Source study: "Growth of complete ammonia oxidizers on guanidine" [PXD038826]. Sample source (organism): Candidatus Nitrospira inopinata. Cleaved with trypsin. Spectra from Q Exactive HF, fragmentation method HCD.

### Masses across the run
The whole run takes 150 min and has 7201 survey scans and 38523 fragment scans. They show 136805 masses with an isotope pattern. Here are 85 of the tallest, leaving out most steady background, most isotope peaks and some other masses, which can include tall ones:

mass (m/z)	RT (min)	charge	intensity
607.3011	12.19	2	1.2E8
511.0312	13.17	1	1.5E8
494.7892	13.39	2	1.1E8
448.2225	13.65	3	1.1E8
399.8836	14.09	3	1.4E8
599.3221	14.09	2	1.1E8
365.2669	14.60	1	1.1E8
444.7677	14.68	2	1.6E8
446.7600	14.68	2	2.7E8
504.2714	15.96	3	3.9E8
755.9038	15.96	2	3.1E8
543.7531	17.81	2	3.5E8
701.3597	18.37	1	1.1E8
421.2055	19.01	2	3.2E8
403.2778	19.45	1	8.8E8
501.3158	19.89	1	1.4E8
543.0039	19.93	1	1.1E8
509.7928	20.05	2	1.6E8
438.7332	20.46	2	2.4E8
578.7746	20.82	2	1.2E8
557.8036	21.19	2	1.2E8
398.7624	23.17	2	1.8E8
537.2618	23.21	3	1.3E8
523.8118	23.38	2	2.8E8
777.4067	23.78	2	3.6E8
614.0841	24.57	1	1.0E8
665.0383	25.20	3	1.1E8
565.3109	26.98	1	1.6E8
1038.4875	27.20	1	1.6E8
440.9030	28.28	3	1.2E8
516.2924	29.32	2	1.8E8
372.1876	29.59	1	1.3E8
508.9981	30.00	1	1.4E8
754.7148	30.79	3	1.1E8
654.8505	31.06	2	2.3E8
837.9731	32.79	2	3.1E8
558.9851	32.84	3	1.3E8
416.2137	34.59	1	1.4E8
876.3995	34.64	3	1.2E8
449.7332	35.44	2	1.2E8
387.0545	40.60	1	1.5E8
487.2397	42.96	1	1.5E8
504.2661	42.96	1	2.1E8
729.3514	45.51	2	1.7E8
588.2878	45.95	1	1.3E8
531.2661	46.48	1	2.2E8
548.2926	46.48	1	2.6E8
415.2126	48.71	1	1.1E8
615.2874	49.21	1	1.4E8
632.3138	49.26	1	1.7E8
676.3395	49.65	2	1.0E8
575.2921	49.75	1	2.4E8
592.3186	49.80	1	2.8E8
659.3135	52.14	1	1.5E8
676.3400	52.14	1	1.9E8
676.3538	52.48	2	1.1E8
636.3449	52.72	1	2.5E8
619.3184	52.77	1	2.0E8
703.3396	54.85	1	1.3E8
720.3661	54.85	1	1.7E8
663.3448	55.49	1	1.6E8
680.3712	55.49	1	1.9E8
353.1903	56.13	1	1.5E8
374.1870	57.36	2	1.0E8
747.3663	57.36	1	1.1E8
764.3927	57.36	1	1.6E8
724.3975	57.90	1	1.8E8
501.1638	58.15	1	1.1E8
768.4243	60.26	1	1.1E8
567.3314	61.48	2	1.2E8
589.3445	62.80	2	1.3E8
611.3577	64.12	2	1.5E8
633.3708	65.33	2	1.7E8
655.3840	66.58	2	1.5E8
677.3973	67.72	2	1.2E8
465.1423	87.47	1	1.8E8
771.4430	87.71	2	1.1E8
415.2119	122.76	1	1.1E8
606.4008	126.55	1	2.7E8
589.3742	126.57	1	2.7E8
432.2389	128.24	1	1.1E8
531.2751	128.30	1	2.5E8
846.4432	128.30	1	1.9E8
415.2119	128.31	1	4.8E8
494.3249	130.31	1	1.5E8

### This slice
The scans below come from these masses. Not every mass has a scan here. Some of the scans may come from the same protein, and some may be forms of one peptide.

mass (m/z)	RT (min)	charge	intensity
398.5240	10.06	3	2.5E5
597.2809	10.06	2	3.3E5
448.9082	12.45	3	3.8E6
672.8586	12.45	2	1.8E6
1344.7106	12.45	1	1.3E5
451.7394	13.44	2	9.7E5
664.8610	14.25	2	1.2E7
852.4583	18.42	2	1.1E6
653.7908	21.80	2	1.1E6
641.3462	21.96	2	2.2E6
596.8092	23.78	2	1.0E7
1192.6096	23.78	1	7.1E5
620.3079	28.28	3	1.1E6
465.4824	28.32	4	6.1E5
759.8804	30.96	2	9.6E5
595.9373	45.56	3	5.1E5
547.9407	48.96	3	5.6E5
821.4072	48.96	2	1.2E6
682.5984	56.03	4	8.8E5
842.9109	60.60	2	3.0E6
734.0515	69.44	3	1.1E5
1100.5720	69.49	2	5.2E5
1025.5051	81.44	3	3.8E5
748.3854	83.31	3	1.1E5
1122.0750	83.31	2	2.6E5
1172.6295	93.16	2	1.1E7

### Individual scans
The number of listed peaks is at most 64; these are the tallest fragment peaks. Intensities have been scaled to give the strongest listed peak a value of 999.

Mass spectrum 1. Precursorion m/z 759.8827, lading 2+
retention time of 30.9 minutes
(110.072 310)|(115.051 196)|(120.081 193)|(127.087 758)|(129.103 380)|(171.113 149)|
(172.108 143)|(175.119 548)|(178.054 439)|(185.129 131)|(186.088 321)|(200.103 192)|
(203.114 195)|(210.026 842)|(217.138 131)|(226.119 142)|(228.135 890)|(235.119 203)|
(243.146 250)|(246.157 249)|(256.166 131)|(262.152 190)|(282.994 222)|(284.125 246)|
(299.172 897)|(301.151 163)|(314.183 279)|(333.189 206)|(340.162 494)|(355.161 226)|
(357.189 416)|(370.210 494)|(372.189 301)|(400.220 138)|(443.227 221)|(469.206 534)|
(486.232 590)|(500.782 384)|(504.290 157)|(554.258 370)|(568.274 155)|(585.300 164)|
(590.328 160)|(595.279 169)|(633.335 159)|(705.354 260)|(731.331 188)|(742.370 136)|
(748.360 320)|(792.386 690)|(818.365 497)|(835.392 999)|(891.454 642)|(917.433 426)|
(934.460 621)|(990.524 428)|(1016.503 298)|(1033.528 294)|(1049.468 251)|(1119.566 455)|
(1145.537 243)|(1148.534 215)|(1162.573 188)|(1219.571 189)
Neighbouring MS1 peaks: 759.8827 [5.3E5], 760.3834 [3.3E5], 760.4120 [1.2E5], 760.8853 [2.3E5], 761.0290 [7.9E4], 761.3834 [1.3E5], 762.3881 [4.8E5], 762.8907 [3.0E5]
Explained peaks: none
Peptide call: no peptide assigned

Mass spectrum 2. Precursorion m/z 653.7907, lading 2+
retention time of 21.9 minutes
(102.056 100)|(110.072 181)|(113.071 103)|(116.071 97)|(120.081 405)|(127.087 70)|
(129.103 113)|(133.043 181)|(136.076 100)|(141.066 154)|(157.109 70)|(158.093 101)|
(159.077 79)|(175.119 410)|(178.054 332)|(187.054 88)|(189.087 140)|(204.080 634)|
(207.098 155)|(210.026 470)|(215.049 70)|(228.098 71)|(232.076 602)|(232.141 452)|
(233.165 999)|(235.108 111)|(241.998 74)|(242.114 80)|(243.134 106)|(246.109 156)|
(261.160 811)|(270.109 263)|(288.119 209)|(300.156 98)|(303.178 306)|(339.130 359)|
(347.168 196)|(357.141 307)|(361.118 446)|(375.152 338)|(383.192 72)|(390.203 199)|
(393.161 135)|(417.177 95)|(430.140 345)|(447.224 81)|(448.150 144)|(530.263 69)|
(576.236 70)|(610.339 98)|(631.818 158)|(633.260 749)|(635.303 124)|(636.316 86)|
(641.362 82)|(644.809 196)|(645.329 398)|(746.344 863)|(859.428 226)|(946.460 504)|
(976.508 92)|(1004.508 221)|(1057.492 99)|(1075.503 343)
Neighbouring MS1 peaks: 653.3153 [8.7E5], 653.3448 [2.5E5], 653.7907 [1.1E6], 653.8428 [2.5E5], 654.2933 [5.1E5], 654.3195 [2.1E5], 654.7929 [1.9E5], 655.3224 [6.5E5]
Explained peaks:
102.056 imm E
133.043 a1
157.109 y1-18
158.093 y1-17
175.119 y1
204.080 a2
232.076 b2
232.141 y2
270.109 int AES-18
288.119 int AES
347.168 y3
361.118 b3
430.140 b4-18
448.150 b4
576.236 y5
633.260 y6
746.344 y7
859.428 y8
946.460 y9
1057.492 y10-18
1075.503 y10
Peptide call: C(+57.02)AESILGNDDGR - 0.99

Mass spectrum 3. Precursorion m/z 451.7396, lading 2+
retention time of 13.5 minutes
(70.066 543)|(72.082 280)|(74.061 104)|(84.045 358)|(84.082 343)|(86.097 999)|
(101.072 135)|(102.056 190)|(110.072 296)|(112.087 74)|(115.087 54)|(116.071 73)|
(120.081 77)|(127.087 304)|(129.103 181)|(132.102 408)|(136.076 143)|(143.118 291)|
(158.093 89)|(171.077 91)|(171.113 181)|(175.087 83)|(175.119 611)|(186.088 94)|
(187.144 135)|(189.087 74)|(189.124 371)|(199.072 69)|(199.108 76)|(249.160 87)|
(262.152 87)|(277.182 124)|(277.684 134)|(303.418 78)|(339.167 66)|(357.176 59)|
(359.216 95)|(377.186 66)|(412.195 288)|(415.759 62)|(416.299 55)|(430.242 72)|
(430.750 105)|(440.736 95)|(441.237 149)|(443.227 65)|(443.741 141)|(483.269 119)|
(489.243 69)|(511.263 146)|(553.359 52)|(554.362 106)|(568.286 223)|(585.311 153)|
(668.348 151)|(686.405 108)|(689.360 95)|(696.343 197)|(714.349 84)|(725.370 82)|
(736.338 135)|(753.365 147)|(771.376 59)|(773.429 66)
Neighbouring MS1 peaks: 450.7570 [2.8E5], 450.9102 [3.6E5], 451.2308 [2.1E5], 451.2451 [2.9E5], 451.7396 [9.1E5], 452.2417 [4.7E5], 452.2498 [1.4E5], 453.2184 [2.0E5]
Explained peaks:
72.082 imm V
84.045 imm E-18
86.097 imm L/I
101.072 imm Q
102.056 a1
112.087 imm R-17
132.102 y1
171.113 y2-18
189.087 a2
189.124 y2
199.072 b2-18
357.176 y4-17
377.186 b8-18^2
412.195 b4-18
443.227 p-17^2
511.263 b5-18
568.286 b6-18
696.343 b7-18
714.349 b7
753.365 b8-18
771.376 b8
773.429 y8
Peptide call: ESGRVGQGL - 0.85

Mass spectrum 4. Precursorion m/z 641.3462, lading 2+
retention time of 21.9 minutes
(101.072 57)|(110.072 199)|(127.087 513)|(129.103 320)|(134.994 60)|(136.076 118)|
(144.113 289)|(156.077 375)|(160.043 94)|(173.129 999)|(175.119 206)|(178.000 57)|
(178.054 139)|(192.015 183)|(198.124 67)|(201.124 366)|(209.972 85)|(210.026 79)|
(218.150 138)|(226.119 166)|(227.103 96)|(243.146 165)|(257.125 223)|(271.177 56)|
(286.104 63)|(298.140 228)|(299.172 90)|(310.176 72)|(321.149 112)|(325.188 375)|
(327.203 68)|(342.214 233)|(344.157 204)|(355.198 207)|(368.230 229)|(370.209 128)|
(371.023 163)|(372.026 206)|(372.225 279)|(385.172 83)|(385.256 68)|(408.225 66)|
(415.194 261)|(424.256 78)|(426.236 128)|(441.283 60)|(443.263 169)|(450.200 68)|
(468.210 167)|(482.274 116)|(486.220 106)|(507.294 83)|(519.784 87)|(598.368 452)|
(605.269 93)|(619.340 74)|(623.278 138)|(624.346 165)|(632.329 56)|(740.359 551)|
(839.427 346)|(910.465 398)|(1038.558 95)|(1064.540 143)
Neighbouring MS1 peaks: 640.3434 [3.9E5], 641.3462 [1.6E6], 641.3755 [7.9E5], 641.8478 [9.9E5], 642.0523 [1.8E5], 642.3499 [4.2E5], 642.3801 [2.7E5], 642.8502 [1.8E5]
Explained peaks:
110.072 imm H
156.077 y1
226.119 b2-18
257.125 y2
298.140 int PEA
321.149 y6^2
344.157 y3
355.198 b3-17
372.225 b3
385.172 int PEAS
415.194 y4
426.236 b4-17
443.263 b4
486.220 int PEAST
519.784 y10^2
623.278 y6-18
740.359 y7
839.427 y8
910.465 y9
1038.558 y10
Peptide call: (+43.01)-TVKAVVPEASTH - 0.70; or TVK(+43.01)AVVPEASTH - 0.20

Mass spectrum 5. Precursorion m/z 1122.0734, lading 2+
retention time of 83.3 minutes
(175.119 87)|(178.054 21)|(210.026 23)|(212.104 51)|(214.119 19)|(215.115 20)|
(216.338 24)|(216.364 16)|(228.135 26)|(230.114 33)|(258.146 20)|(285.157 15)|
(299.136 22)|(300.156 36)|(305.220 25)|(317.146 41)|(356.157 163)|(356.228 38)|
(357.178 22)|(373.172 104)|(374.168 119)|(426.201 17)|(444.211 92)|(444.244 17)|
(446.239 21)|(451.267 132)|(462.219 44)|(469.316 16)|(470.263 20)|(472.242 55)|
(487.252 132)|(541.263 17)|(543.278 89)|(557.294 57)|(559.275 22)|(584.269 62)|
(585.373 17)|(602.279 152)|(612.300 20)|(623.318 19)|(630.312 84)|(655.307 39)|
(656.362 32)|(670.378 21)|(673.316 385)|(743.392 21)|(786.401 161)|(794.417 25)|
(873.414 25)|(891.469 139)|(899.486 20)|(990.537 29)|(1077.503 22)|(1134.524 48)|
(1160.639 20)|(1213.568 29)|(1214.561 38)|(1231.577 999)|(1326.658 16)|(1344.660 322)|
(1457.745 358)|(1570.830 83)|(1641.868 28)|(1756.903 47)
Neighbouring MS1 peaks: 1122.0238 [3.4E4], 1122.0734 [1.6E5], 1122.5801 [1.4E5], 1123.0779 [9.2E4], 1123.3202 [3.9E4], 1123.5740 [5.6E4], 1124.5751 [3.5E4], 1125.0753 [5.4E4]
Explained peaks:
175.119 y1
212.104 b2-18
230.114 b2
258.146 int SGL
299.136 b3-18
300.156 int LDA
317.146 b3
356.157 b4-18
357.178 int GLDA
373.172 int SGLD
374.168 b4
451.267 y3
487.252 b5
584.269 b6-18
602.279 b6
623.318 y5
655.307 b7-18
673.316 b7
786.401 b8
873.414 y7
899.486 b9
1077.503 y9
1134.524 y10
1213.568 y11-18
1214.561 y11-17
1231.577 y11
1326.658 y12-18
1344.660 y12
1570.830 y14
1641.868 y15
1756.903 y16
Peptide call: (+43.01)-SVSGLDAIILPGGFSYGDYLR - 0.90

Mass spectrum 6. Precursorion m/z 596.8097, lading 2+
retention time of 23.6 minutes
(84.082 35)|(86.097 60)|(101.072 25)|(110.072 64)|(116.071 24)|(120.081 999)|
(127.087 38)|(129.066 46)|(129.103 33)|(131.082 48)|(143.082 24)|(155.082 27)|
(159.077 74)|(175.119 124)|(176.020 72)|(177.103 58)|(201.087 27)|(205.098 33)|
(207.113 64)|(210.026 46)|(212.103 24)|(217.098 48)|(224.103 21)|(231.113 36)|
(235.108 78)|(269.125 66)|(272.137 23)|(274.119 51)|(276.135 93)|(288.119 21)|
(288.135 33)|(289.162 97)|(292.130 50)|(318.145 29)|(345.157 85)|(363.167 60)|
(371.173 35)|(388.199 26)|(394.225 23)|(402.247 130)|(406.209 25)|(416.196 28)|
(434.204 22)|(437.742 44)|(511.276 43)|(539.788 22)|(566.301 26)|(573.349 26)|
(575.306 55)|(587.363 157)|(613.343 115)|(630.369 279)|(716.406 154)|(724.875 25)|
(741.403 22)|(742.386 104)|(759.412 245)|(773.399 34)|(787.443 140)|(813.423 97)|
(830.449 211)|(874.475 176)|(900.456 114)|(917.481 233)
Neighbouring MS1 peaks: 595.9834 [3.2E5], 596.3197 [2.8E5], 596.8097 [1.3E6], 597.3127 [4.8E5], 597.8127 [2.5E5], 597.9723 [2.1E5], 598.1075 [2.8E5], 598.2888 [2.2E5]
Explained peaks:
86.097 imm L/I
101.072 a2
120.081 imm F
129.066 b2
131.082 int SA-28
159.077 int SA
175.119 y1
177.103 int GF-28
201.087 int AE
205.098 int GF
207.113 int FS-28
217.098 int FS-18
235.108 int FS
272.137 y2-17
274.119 int GFS-18
276.135 b3
288.119 int SAE
289.162 y2
292.130 int GFS
345.157 b4-18
363.167 b4
402.247 y3
406.209 a5
416.196 b5-18
434.204 b5
573.349 y4
613.343 y5-17
630.369 y5
741.403 y6-18
742.386 y6-17
759.412 y6
813.423 y7-17
830.449 y7
900.456 y8-17
917.481 y8
Peptide call: AGFSAEGK(+43.01)LNR - 0.90

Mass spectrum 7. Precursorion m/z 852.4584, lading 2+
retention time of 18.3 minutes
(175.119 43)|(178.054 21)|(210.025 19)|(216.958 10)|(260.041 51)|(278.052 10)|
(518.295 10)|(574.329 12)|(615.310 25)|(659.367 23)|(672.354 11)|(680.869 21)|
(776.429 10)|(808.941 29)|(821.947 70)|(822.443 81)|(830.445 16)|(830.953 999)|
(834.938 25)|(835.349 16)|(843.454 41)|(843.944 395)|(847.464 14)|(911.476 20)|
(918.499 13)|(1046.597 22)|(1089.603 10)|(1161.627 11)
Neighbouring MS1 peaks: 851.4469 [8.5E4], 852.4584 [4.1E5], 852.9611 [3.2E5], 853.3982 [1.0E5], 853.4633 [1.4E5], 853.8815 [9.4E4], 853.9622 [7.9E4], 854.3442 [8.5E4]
Explained peaks:
175.119 y1
659.367 y12^2
672.354 b12^2
776.429 y7
830.445 y8-17
843.454 p-18^2
843.944 p-17^2
847.464 y8
918.499 y9
1046.597 y10
1161.627 y11
Peptide call: (+43.01)-LTERDKAANTSLVSR - 0.55; or LTERDK(+43.01)AANTSLVSR - 0.15

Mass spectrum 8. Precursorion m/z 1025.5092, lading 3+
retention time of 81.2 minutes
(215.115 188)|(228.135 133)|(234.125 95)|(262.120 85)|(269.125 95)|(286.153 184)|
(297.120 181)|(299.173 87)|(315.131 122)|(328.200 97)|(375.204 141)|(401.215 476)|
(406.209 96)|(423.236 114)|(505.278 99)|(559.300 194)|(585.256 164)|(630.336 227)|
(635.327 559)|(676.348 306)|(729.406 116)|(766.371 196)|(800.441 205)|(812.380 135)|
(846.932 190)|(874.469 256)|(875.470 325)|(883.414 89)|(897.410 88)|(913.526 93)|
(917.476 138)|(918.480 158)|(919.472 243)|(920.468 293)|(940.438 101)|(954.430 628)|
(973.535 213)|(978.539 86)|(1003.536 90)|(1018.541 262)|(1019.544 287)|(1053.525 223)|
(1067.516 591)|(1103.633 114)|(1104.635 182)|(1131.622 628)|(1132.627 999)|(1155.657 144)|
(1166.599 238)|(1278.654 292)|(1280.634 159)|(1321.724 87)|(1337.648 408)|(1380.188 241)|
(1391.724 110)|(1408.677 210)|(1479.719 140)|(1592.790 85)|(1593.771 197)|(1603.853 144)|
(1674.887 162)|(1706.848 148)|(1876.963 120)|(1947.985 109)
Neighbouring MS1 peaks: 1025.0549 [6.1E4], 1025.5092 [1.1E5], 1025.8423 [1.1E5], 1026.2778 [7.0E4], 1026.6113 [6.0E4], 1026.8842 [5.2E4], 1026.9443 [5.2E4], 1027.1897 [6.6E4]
Explained peaks:
269.125 int PNG
286.153 y2-18
297.120 b3-18
299.173 int NIA
315.131 b3
401.215 y3
635.327 y5
766.371 y6
897.410 y7
954.430 y8
1067.516 y9
1166.599 y10
1280.634 y11
1337.648 y12
1408.677 y13
1593.771 b16
1706.848 y16
1876.963 y18
1947.985 y19
Peptide call: EANPNGSLDNIAGILNAAGNVLGMMPHPER via the M+2 peak - 0.45; or EANPN(+0.98)GSLDNIAGILNAAGNVLGMMPHPER via the M+1 peak - 0.45; or EANPNGSLDN(+0.98)IAGILNAAGNVLGMMPHPER via the M+1 peak - 0.05

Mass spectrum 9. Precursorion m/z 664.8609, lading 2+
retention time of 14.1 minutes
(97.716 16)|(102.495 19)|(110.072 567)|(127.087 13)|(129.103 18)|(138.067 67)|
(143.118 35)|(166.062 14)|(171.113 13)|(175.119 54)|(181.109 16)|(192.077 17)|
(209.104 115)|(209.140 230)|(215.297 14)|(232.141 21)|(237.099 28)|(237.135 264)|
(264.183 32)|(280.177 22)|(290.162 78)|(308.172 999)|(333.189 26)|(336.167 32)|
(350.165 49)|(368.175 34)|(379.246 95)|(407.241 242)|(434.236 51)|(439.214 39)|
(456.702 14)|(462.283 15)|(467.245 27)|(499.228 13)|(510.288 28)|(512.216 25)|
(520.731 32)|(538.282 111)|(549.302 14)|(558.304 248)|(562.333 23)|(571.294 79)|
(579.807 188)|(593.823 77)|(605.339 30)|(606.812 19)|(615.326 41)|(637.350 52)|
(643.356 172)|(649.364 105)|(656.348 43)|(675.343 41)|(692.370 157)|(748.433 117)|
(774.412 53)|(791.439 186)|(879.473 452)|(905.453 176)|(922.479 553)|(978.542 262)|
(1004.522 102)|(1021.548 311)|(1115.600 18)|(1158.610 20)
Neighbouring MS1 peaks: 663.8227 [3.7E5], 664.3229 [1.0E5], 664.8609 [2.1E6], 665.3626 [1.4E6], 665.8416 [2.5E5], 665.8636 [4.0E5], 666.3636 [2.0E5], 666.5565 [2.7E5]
Explained peaks:
110.072 imm H
143.118 a2
171.113 b2
175.119 y1
181.109 int AH-28
209.104 int AH
209.140 int HV-28
232.141 y2
237.135 int HV
280.177 a3
290.162 b3-18
308.172 b3
333.189 y3
368.175 int HVM
379.246 a4
407.241 b4
434.236 y4
439.214 int AHVM
467.245 int HVMV
510.288 a5
538.282 b5
571.294 y10-17^2
579.807 y10^2
605.339 y5
606.812 y11-17^2
615.326 y11^2
637.350 b6
656.348 p-17^2
675.343 y6-17
692.370 y6
774.412 y7-17
791.439 y7
905.453 y8-17
922.479 y8
1004.522 y9-17
1021.548 y9
1158.610 y10
Peptide call: VAHVMVSK(+43.01)TTGR - 0.80

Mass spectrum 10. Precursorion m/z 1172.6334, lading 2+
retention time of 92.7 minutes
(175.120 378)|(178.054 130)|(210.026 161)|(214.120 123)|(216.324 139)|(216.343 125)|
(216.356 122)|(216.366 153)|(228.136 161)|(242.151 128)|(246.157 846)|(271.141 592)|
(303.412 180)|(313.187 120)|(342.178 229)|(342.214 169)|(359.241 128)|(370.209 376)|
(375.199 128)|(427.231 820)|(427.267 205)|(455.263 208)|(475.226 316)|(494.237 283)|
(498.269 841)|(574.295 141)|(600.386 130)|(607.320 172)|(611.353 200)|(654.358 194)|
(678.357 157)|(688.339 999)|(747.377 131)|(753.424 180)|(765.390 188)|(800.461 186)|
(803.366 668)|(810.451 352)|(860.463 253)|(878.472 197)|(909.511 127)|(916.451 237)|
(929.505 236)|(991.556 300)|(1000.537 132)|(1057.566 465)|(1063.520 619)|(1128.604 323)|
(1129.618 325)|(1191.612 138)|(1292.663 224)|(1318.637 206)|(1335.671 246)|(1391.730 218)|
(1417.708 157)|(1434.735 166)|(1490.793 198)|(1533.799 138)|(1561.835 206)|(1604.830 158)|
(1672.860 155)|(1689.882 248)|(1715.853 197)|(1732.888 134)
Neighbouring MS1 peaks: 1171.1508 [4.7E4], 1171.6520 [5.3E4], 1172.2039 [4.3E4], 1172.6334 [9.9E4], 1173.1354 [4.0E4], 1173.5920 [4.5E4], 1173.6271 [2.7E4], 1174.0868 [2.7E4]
Explained peaks: none
Peptide call: unassigned

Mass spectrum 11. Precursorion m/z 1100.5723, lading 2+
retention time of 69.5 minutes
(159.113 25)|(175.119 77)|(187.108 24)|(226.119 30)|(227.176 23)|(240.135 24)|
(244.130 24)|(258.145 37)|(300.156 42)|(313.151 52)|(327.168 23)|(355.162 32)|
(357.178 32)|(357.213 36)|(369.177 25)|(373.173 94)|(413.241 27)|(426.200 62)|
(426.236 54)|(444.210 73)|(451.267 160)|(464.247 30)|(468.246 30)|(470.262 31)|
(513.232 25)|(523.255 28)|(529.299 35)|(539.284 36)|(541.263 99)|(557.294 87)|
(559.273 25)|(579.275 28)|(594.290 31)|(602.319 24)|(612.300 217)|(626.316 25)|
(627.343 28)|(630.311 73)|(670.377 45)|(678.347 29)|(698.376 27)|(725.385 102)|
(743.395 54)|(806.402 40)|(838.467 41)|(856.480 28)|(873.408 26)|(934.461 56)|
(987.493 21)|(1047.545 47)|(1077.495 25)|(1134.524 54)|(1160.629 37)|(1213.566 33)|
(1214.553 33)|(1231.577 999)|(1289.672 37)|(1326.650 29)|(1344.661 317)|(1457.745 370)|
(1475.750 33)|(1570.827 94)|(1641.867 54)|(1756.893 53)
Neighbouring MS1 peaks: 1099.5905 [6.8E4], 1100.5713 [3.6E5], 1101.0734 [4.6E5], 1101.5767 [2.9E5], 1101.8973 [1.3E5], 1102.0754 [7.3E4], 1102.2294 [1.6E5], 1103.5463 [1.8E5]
Against scan 5, this peptide measures about 43.00 Da lighter. Shared peaks include scan 5's y7, y9, y10, y11, y12, y14, y15 and y16. Shifted by that mass: that scan's b2 to 187.108, b6 to 559.273, b7 to 630.311, b8 to 743.395, b9 to 856.480.
Explained peaks:
159.113 a2
175.119 y1
187.108 b2
226.119 int VSG-18
227.176 int II
240.135 int SGL-18
244.130 int VSG
258.145 int SGL
300.156 int LDA
313.151 b4-18
357.178 int GLDA
357.213 int VSGL
373.173 int SGLD
413.241 int LDAI
426.236 b5-18
451.267 y3
541.263 b6-18
559.273 b6
602.319 a7
612.300 b7-18
630.311 b7
725.385 b8-18
743.395 b8
838.467 b9-18
856.480 b9
873.408 y7
1077.495 y9
1134.524 y10
1213.566 y11-18
1214.553 y11-17
1231.577 y11
1326.650 y12-18
1344.661 y12
1457.745 y13
1570.827 y14
1641.867 y15
1756.893 y16
Peptide call: SVSGLDAIILPGGFSYGDYLR - 0.95

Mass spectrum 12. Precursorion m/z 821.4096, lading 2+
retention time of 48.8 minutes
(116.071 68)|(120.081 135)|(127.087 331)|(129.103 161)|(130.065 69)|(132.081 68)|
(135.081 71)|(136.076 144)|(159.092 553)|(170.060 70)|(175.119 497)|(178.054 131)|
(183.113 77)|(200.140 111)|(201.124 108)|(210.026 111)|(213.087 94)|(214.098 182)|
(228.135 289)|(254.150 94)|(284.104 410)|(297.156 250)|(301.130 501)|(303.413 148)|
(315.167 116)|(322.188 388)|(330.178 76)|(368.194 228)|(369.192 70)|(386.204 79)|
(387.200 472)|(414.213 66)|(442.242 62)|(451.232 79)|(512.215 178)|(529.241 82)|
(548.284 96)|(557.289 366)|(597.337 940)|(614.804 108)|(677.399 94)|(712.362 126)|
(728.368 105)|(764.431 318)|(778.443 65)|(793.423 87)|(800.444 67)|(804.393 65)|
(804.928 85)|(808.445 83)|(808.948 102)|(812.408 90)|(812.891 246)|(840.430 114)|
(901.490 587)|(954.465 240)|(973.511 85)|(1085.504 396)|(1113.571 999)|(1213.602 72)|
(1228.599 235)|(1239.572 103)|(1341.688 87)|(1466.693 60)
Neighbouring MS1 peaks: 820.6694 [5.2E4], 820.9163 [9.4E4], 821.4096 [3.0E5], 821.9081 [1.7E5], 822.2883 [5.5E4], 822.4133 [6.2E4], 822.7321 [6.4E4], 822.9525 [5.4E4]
Explained peaks:
120.081 imm F
159.092 imm W
175.119 y1
183.113 int SL-18
200.140 int NI-28
201.124 int SL
213.087 int DP
228.135 int NI
284.104 b2-17
301.130 b2
322.188 y2
414.213 b3
442.242 y7-18^2
451.232 y3
512.215 b4-17
529.241 b4
548.284 y9-18^2
557.289 y9^2
614.804 y10^2
677.399 y5
728.368 y12^2
764.431 y6
812.408 p-18^2
812.891 p-17^2
901.490 y7
1113.571 y9
1228.599 y10
1341.688 y11
Peptide call: WNIDPDHSLIEFR - 0.99

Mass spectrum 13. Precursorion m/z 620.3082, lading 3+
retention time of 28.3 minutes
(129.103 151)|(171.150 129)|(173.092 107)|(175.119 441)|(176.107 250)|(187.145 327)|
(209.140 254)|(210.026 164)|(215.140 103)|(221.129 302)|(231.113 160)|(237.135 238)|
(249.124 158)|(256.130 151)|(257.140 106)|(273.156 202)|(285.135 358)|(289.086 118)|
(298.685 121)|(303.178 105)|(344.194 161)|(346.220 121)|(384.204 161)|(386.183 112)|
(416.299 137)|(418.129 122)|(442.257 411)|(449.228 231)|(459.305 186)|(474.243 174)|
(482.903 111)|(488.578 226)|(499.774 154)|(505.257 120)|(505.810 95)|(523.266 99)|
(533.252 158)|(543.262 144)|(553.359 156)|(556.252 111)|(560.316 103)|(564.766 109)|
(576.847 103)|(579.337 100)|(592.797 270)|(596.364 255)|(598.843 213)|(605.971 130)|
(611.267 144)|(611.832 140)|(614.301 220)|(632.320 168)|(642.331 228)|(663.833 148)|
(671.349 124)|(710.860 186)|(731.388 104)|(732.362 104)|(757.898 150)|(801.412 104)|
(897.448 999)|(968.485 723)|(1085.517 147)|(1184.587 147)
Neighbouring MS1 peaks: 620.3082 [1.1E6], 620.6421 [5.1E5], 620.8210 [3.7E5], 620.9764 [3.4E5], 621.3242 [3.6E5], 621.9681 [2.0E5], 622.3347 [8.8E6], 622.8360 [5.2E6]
Explained peaks:
175.119 y1
221.129 a2
231.113 b2-18
249.124 b2
298.685 y4^2
346.220 y2
384.204 int FHV
386.183 int TFH
459.305 y3
488.578 y11^3
505.257 a4
533.252 b4
556.252 y8-17^2
564.766 y8^2
579.337 y4-17
596.364 y4
614.301 y9^2
632.320 b5
663.833 y10^2
731.388 b6
732.362 y11^2
968.485 y7
Peptide call: FTFHVVC(+57.02)DEQHLK(+43.01)R - 0.90

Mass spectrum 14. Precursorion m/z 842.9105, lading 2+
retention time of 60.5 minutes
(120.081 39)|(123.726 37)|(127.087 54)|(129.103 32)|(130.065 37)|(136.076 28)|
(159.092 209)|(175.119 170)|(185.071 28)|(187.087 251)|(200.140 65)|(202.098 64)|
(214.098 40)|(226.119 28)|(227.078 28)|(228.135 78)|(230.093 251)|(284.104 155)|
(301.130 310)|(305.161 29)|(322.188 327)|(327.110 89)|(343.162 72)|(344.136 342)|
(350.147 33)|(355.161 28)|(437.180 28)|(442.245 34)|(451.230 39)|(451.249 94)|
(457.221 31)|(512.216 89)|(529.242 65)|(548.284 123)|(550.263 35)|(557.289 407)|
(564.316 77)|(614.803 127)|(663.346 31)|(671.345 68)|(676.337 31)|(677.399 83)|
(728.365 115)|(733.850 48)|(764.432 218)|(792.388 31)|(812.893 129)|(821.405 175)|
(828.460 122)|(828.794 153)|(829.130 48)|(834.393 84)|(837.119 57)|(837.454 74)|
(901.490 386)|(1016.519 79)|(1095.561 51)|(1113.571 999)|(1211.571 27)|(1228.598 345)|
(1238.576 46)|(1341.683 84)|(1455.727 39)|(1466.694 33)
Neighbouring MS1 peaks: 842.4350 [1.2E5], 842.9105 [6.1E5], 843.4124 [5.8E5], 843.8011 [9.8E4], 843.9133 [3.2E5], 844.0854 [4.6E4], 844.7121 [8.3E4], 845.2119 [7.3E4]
Relative to scan 12, the neutral mass is about 43.00 Da heavier. Shared peaks include that scan's y6, y7, y9, y9^2, y10, y10^2, y11 and y12^2. Moved by the same mass: scan 12's b2 to 344.136, b3 to 457.221.
Explained peaks:
120.081 imm F
159.092 imm W
175.119 y1
200.140 int NI-28
202.098 a1
228.135 int NI
230.093 b1
305.161 y2-17
322.188 y2
327.110 b2-17
343.162 int NID
344.136 b2
350.147 int PDH
437.180 int PDHS
442.245 y7-18^2
451.230 y3
451.249 y7^2
457.221 b3
548.284 y9-18^2
550.263 int PDHSL
557.289 y9^2
564.316 y4
614.803 y10^2
663.346 int PDHSLI
671.345 y11^2
677.399 y5
728.365 y12^2
764.432 y6
834.393 p-17^2
901.490 y7
1016.519 y8
1095.561 y9-18
1113.571 y9
1211.571 y10-17
1228.598 y10
1341.683 y11
1455.727 y12
Peptide call: (+43.01)-WNIDPDHSLIEFR - 0.90

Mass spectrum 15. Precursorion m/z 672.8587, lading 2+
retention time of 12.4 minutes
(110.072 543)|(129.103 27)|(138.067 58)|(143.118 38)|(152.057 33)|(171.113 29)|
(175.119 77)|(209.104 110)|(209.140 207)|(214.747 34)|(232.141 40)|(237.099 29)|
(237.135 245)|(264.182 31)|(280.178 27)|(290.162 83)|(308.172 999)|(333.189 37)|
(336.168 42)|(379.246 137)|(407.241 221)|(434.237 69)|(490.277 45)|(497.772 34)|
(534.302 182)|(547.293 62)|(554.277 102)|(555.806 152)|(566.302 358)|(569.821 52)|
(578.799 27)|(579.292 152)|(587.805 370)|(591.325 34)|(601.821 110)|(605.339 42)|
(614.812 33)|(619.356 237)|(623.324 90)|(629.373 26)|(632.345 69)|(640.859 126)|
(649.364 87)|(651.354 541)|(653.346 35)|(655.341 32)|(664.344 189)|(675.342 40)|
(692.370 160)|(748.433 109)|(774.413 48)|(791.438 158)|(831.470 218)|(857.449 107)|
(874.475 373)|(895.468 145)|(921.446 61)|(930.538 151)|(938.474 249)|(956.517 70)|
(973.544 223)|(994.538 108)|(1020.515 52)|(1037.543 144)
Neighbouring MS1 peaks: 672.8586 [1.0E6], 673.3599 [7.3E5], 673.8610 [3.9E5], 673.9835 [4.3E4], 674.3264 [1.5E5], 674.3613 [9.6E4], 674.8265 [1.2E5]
Explained peaks:
110.072 imm H
143.118 a2
171.113 b2
175.119 y1
209.104 int AH
209.140 int HV-28
232.141 y2
237.135 int HV
280.178 a3
290.162 b3-18
308.172 b3
333.189 y3
379.246 a4
407.241 b4
434.237 y4
490.277 b5-64
554.277 b5
555.806 y10-64^2
578.799 y10-18^2
579.292 y10-17^2
587.805 y10^2
591.325 y11-64^2
605.339 y5
614.812 y11-17^2
623.324 y11^2
640.859 p-64^2
653.346 b6
664.344 p-17^2
675.342 y6-17
692.370 y6
774.413 y7-17
791.438 y7
874.475 y8-64
921.446 y8-17
938.474 y8
973.544 y9-64
1020.515 y9-17
1037.543 y9
Peptide call: VAHVM(+15.99)VSK(+43.01)TTGR - 0.90

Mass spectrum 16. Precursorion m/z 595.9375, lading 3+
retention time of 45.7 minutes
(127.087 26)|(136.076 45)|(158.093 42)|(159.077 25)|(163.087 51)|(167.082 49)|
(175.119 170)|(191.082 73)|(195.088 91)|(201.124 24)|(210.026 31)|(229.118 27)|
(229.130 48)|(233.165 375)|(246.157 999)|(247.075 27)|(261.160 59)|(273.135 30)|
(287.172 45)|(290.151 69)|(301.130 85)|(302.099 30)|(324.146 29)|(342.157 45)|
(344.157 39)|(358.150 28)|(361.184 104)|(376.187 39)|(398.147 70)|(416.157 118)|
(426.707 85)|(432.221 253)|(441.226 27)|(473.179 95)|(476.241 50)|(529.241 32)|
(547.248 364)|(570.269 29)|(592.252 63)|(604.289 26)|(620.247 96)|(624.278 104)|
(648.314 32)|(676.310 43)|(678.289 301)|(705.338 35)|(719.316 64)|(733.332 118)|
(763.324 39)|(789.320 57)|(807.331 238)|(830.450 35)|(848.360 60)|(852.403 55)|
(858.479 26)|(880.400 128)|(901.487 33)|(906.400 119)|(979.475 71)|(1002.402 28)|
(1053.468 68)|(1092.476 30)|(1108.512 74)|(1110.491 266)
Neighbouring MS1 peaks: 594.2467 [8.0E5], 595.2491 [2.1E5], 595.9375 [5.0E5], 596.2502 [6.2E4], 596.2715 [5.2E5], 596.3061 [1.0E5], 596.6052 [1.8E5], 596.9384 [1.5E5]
Explained peaks:
136.076 imm Y
158.093 y1-17
175.119 y1
195.088 int HG
201.124 int LD-28
229.118 int LD
229.130 y2-17
233.165 a2
246.157 y2
247.075 int MD
261.160 b2
273.135 int YH-28
301.130 int YH
302.099 int DAD
342.157 int HGF
344.157 y3-17
358.150 int YHG
361.184 y3
376.187 b3
416.157 int DYH
432.221 y4
441.226 int HGFV
473.179 int DYHG
529.241 y5-18
547.248 y5
624.278 y11^2
648.314 a5
676.310 b5
678.289 y6
705.338 a6
733.332 b6
763.324 y13^2
789.320 y7-18
807.331 y7
852.403 a7
880.400 b7
906.400 y8
979.475 b8
1053.468 y9
1092.476 y10-18
1108.512 b9
1110.491 y10
Peptide call: FLDYHGFVEMDADAR - 0.99

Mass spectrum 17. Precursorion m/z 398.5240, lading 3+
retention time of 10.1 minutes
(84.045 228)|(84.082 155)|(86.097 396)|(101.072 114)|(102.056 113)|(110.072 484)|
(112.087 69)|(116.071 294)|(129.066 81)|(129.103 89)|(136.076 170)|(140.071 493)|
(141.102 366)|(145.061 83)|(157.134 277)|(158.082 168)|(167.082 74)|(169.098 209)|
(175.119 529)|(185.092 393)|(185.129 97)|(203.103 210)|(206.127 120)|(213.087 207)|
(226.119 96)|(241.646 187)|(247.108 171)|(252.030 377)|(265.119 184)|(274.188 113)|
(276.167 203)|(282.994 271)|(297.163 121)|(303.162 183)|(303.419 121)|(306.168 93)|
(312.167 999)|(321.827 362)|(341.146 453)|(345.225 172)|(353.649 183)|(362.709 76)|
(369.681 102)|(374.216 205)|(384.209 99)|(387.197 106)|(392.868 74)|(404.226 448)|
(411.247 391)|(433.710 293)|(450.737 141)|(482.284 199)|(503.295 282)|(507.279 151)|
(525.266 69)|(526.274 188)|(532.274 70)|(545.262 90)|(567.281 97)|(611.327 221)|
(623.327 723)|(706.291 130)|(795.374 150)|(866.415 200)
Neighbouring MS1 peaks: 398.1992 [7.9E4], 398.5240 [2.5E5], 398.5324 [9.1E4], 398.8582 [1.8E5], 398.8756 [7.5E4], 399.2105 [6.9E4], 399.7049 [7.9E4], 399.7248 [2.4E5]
Explained peaks:
84.045 imm E-18
102.056 a1
110.072 imm H
112.087 imm R-17
175.119 y1
203.103 a2
206.127 y3^2
213.087 b2-18
226.119 int PAG
274.188 y2
303.162 y5-18^2
312.167 y5^2
321.827 y9^3
341.146 int PAGD
369.681 y6^2
411.247 y3
433.710 y8^2
526.274 y4
623.327 y5
795.374 y7
866.415 y8
Peptide call: ETPAGDPDHVR - 0.99

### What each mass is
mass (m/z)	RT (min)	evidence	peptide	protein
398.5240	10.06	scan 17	ETPAGDPDHVR	CRISPR type III-B/RAMP module RAMP protein Cmr6 (A0A0S4KRP8)
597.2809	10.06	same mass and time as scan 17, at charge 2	ETPAGDPDHVR	CRISPR type III-B/RAMP module RAMP protein Cmr6 (A0A0S4KRP8)
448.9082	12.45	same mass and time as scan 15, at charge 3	VAHVM(+15.99)VSK(+43.01)TTGR	Lipid/polyisoprenoid-binding YceI-like domain-containing protein (A0A0S4KRI4)
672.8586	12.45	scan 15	VAHVM(+15.99)VSK(+43.01)TTGR	Lipid/polyisoprenoid-binding YceI-like domain-containing protein (A0A0S4KRI4)
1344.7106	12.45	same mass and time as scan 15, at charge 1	VAHVM(+15.99)VSK(+43.01)TTGR	Lipid/polyisoprenoid-binding YceI-like domain-containing protein (A0A0S4KRI4)
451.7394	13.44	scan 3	ESGRVGQGL	purQ
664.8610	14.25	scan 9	VAHVMVSK(+43.01)TTGR (uncertain)	Lipid/polyisoprenoid-binding YceI-like domain-containing protein (A0A0S4KRI4), if the peptide is right
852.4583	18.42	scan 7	(+43.01)-LTERDKAANTSLVSR (uncertain)	CRISPR type III-B/RAMP module RAMP protein Cmr6 (A0A0S4KRP8), if the peptide is right
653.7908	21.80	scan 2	C(+57.02)AESILGNDDGR	purQ
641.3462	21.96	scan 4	(+43.01)-TVKAVVPEASTH (site uncertain)	CRISPR type III-B/RAMP module RAMP protein Cmr6 (A0A0S4KRP8)
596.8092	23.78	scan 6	AGFSAEGK(+43.01)LNR	Lipid/polyisoprenoid-binding YceI-like domain-containing protein (A0A0S4KRI4)
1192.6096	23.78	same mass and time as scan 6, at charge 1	AGFSAEGK(+43.01)LNR	Lipid/polyisoprenoid-binding YceI-like domain-containing protein (A0A0S4KRI4)
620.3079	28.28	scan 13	FTFHVVC(+57.02)DEQHLK(+43.01)R	CRISPR type III-B/RAMP module RAMP protein Cmr6 (A0A0S4KRP8)
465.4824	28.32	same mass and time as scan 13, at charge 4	FTFHVVC(+57.02)DEQHLK(+43.01)R	CRISPR type III-B/RAMP module RAMP protein Cmr6 (A0A0S4KRP8)
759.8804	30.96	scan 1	unlabelled	-
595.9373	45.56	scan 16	FLDYHGFVEMDADAR	Lipid/polyisoprenoid-binding YceI-like domain-containing protein (A0A0S4KRI4)
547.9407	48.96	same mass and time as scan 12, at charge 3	WNIDPDHSLIEFR	Lipid/polyisoprenoid-binding YceI-like domain-containing protein (A0A0S4KRI4)
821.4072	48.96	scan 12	WNIDPDHSLIEFR	Lipid/polyisoprenoid-binding YceI-like domain-containing protein (A0A0S4KRI4)
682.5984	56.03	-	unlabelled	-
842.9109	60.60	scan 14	(+43.01)-WNIDPDHSLIEFR	Lipid/polyisoprenoid-binding YceI-like domain-containing protein (A0A0S4KRI4)
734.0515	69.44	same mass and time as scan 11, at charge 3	SVSGLDAIILPGGFSYGDYLR	purQ
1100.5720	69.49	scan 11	SVSGLDAIILPGGFSYGDYLR	purQ
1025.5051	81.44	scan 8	EANPNGSLDNIAGILNAAGNVLGMMPHPER via the M+2 peak (uncertain)	purQ
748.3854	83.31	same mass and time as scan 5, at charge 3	(+43.01)-SVSGLDAIILPGGFSYGDYLR	purQ
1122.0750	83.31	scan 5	(+43.01)-SVSGLDAIILPGGFSYGDYLR	purQ
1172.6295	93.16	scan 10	unlabelled	-

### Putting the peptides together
- Scans 2, 3, 5, 8 and 11: 4 peptides of Phosphoribosylformylglycinamidine synthase subunit PurQ (purQ, A0A0S4KUB2, Candidatus Nitrospira). These scans cover residues 38-58, 177-218 and 233-241 of its 241 residues.
- Scans 4, 13 and 17: 3 peptides of CRISPR type III-B/RAMP module RAMP protein Cmr6 (NITINOP_1038, A0A0S4KRP8, Candidatus Nitrospira). These scans cover residues 196-206, 267-280 and 434-445 of its 445 residues. Scan 7 may belong here too.
- Scans 6, 12, 14, 15 and 16: 4 peptides of Lipid/polyisoprenoid-binding YceI-like domain-containing protein (NITINOP_1654, A0A0S4KRI4, Candidatus Nitrospira). These scans cover residues 34-73 and 160-170 of its 205 residues. Scan 9 may belong here too.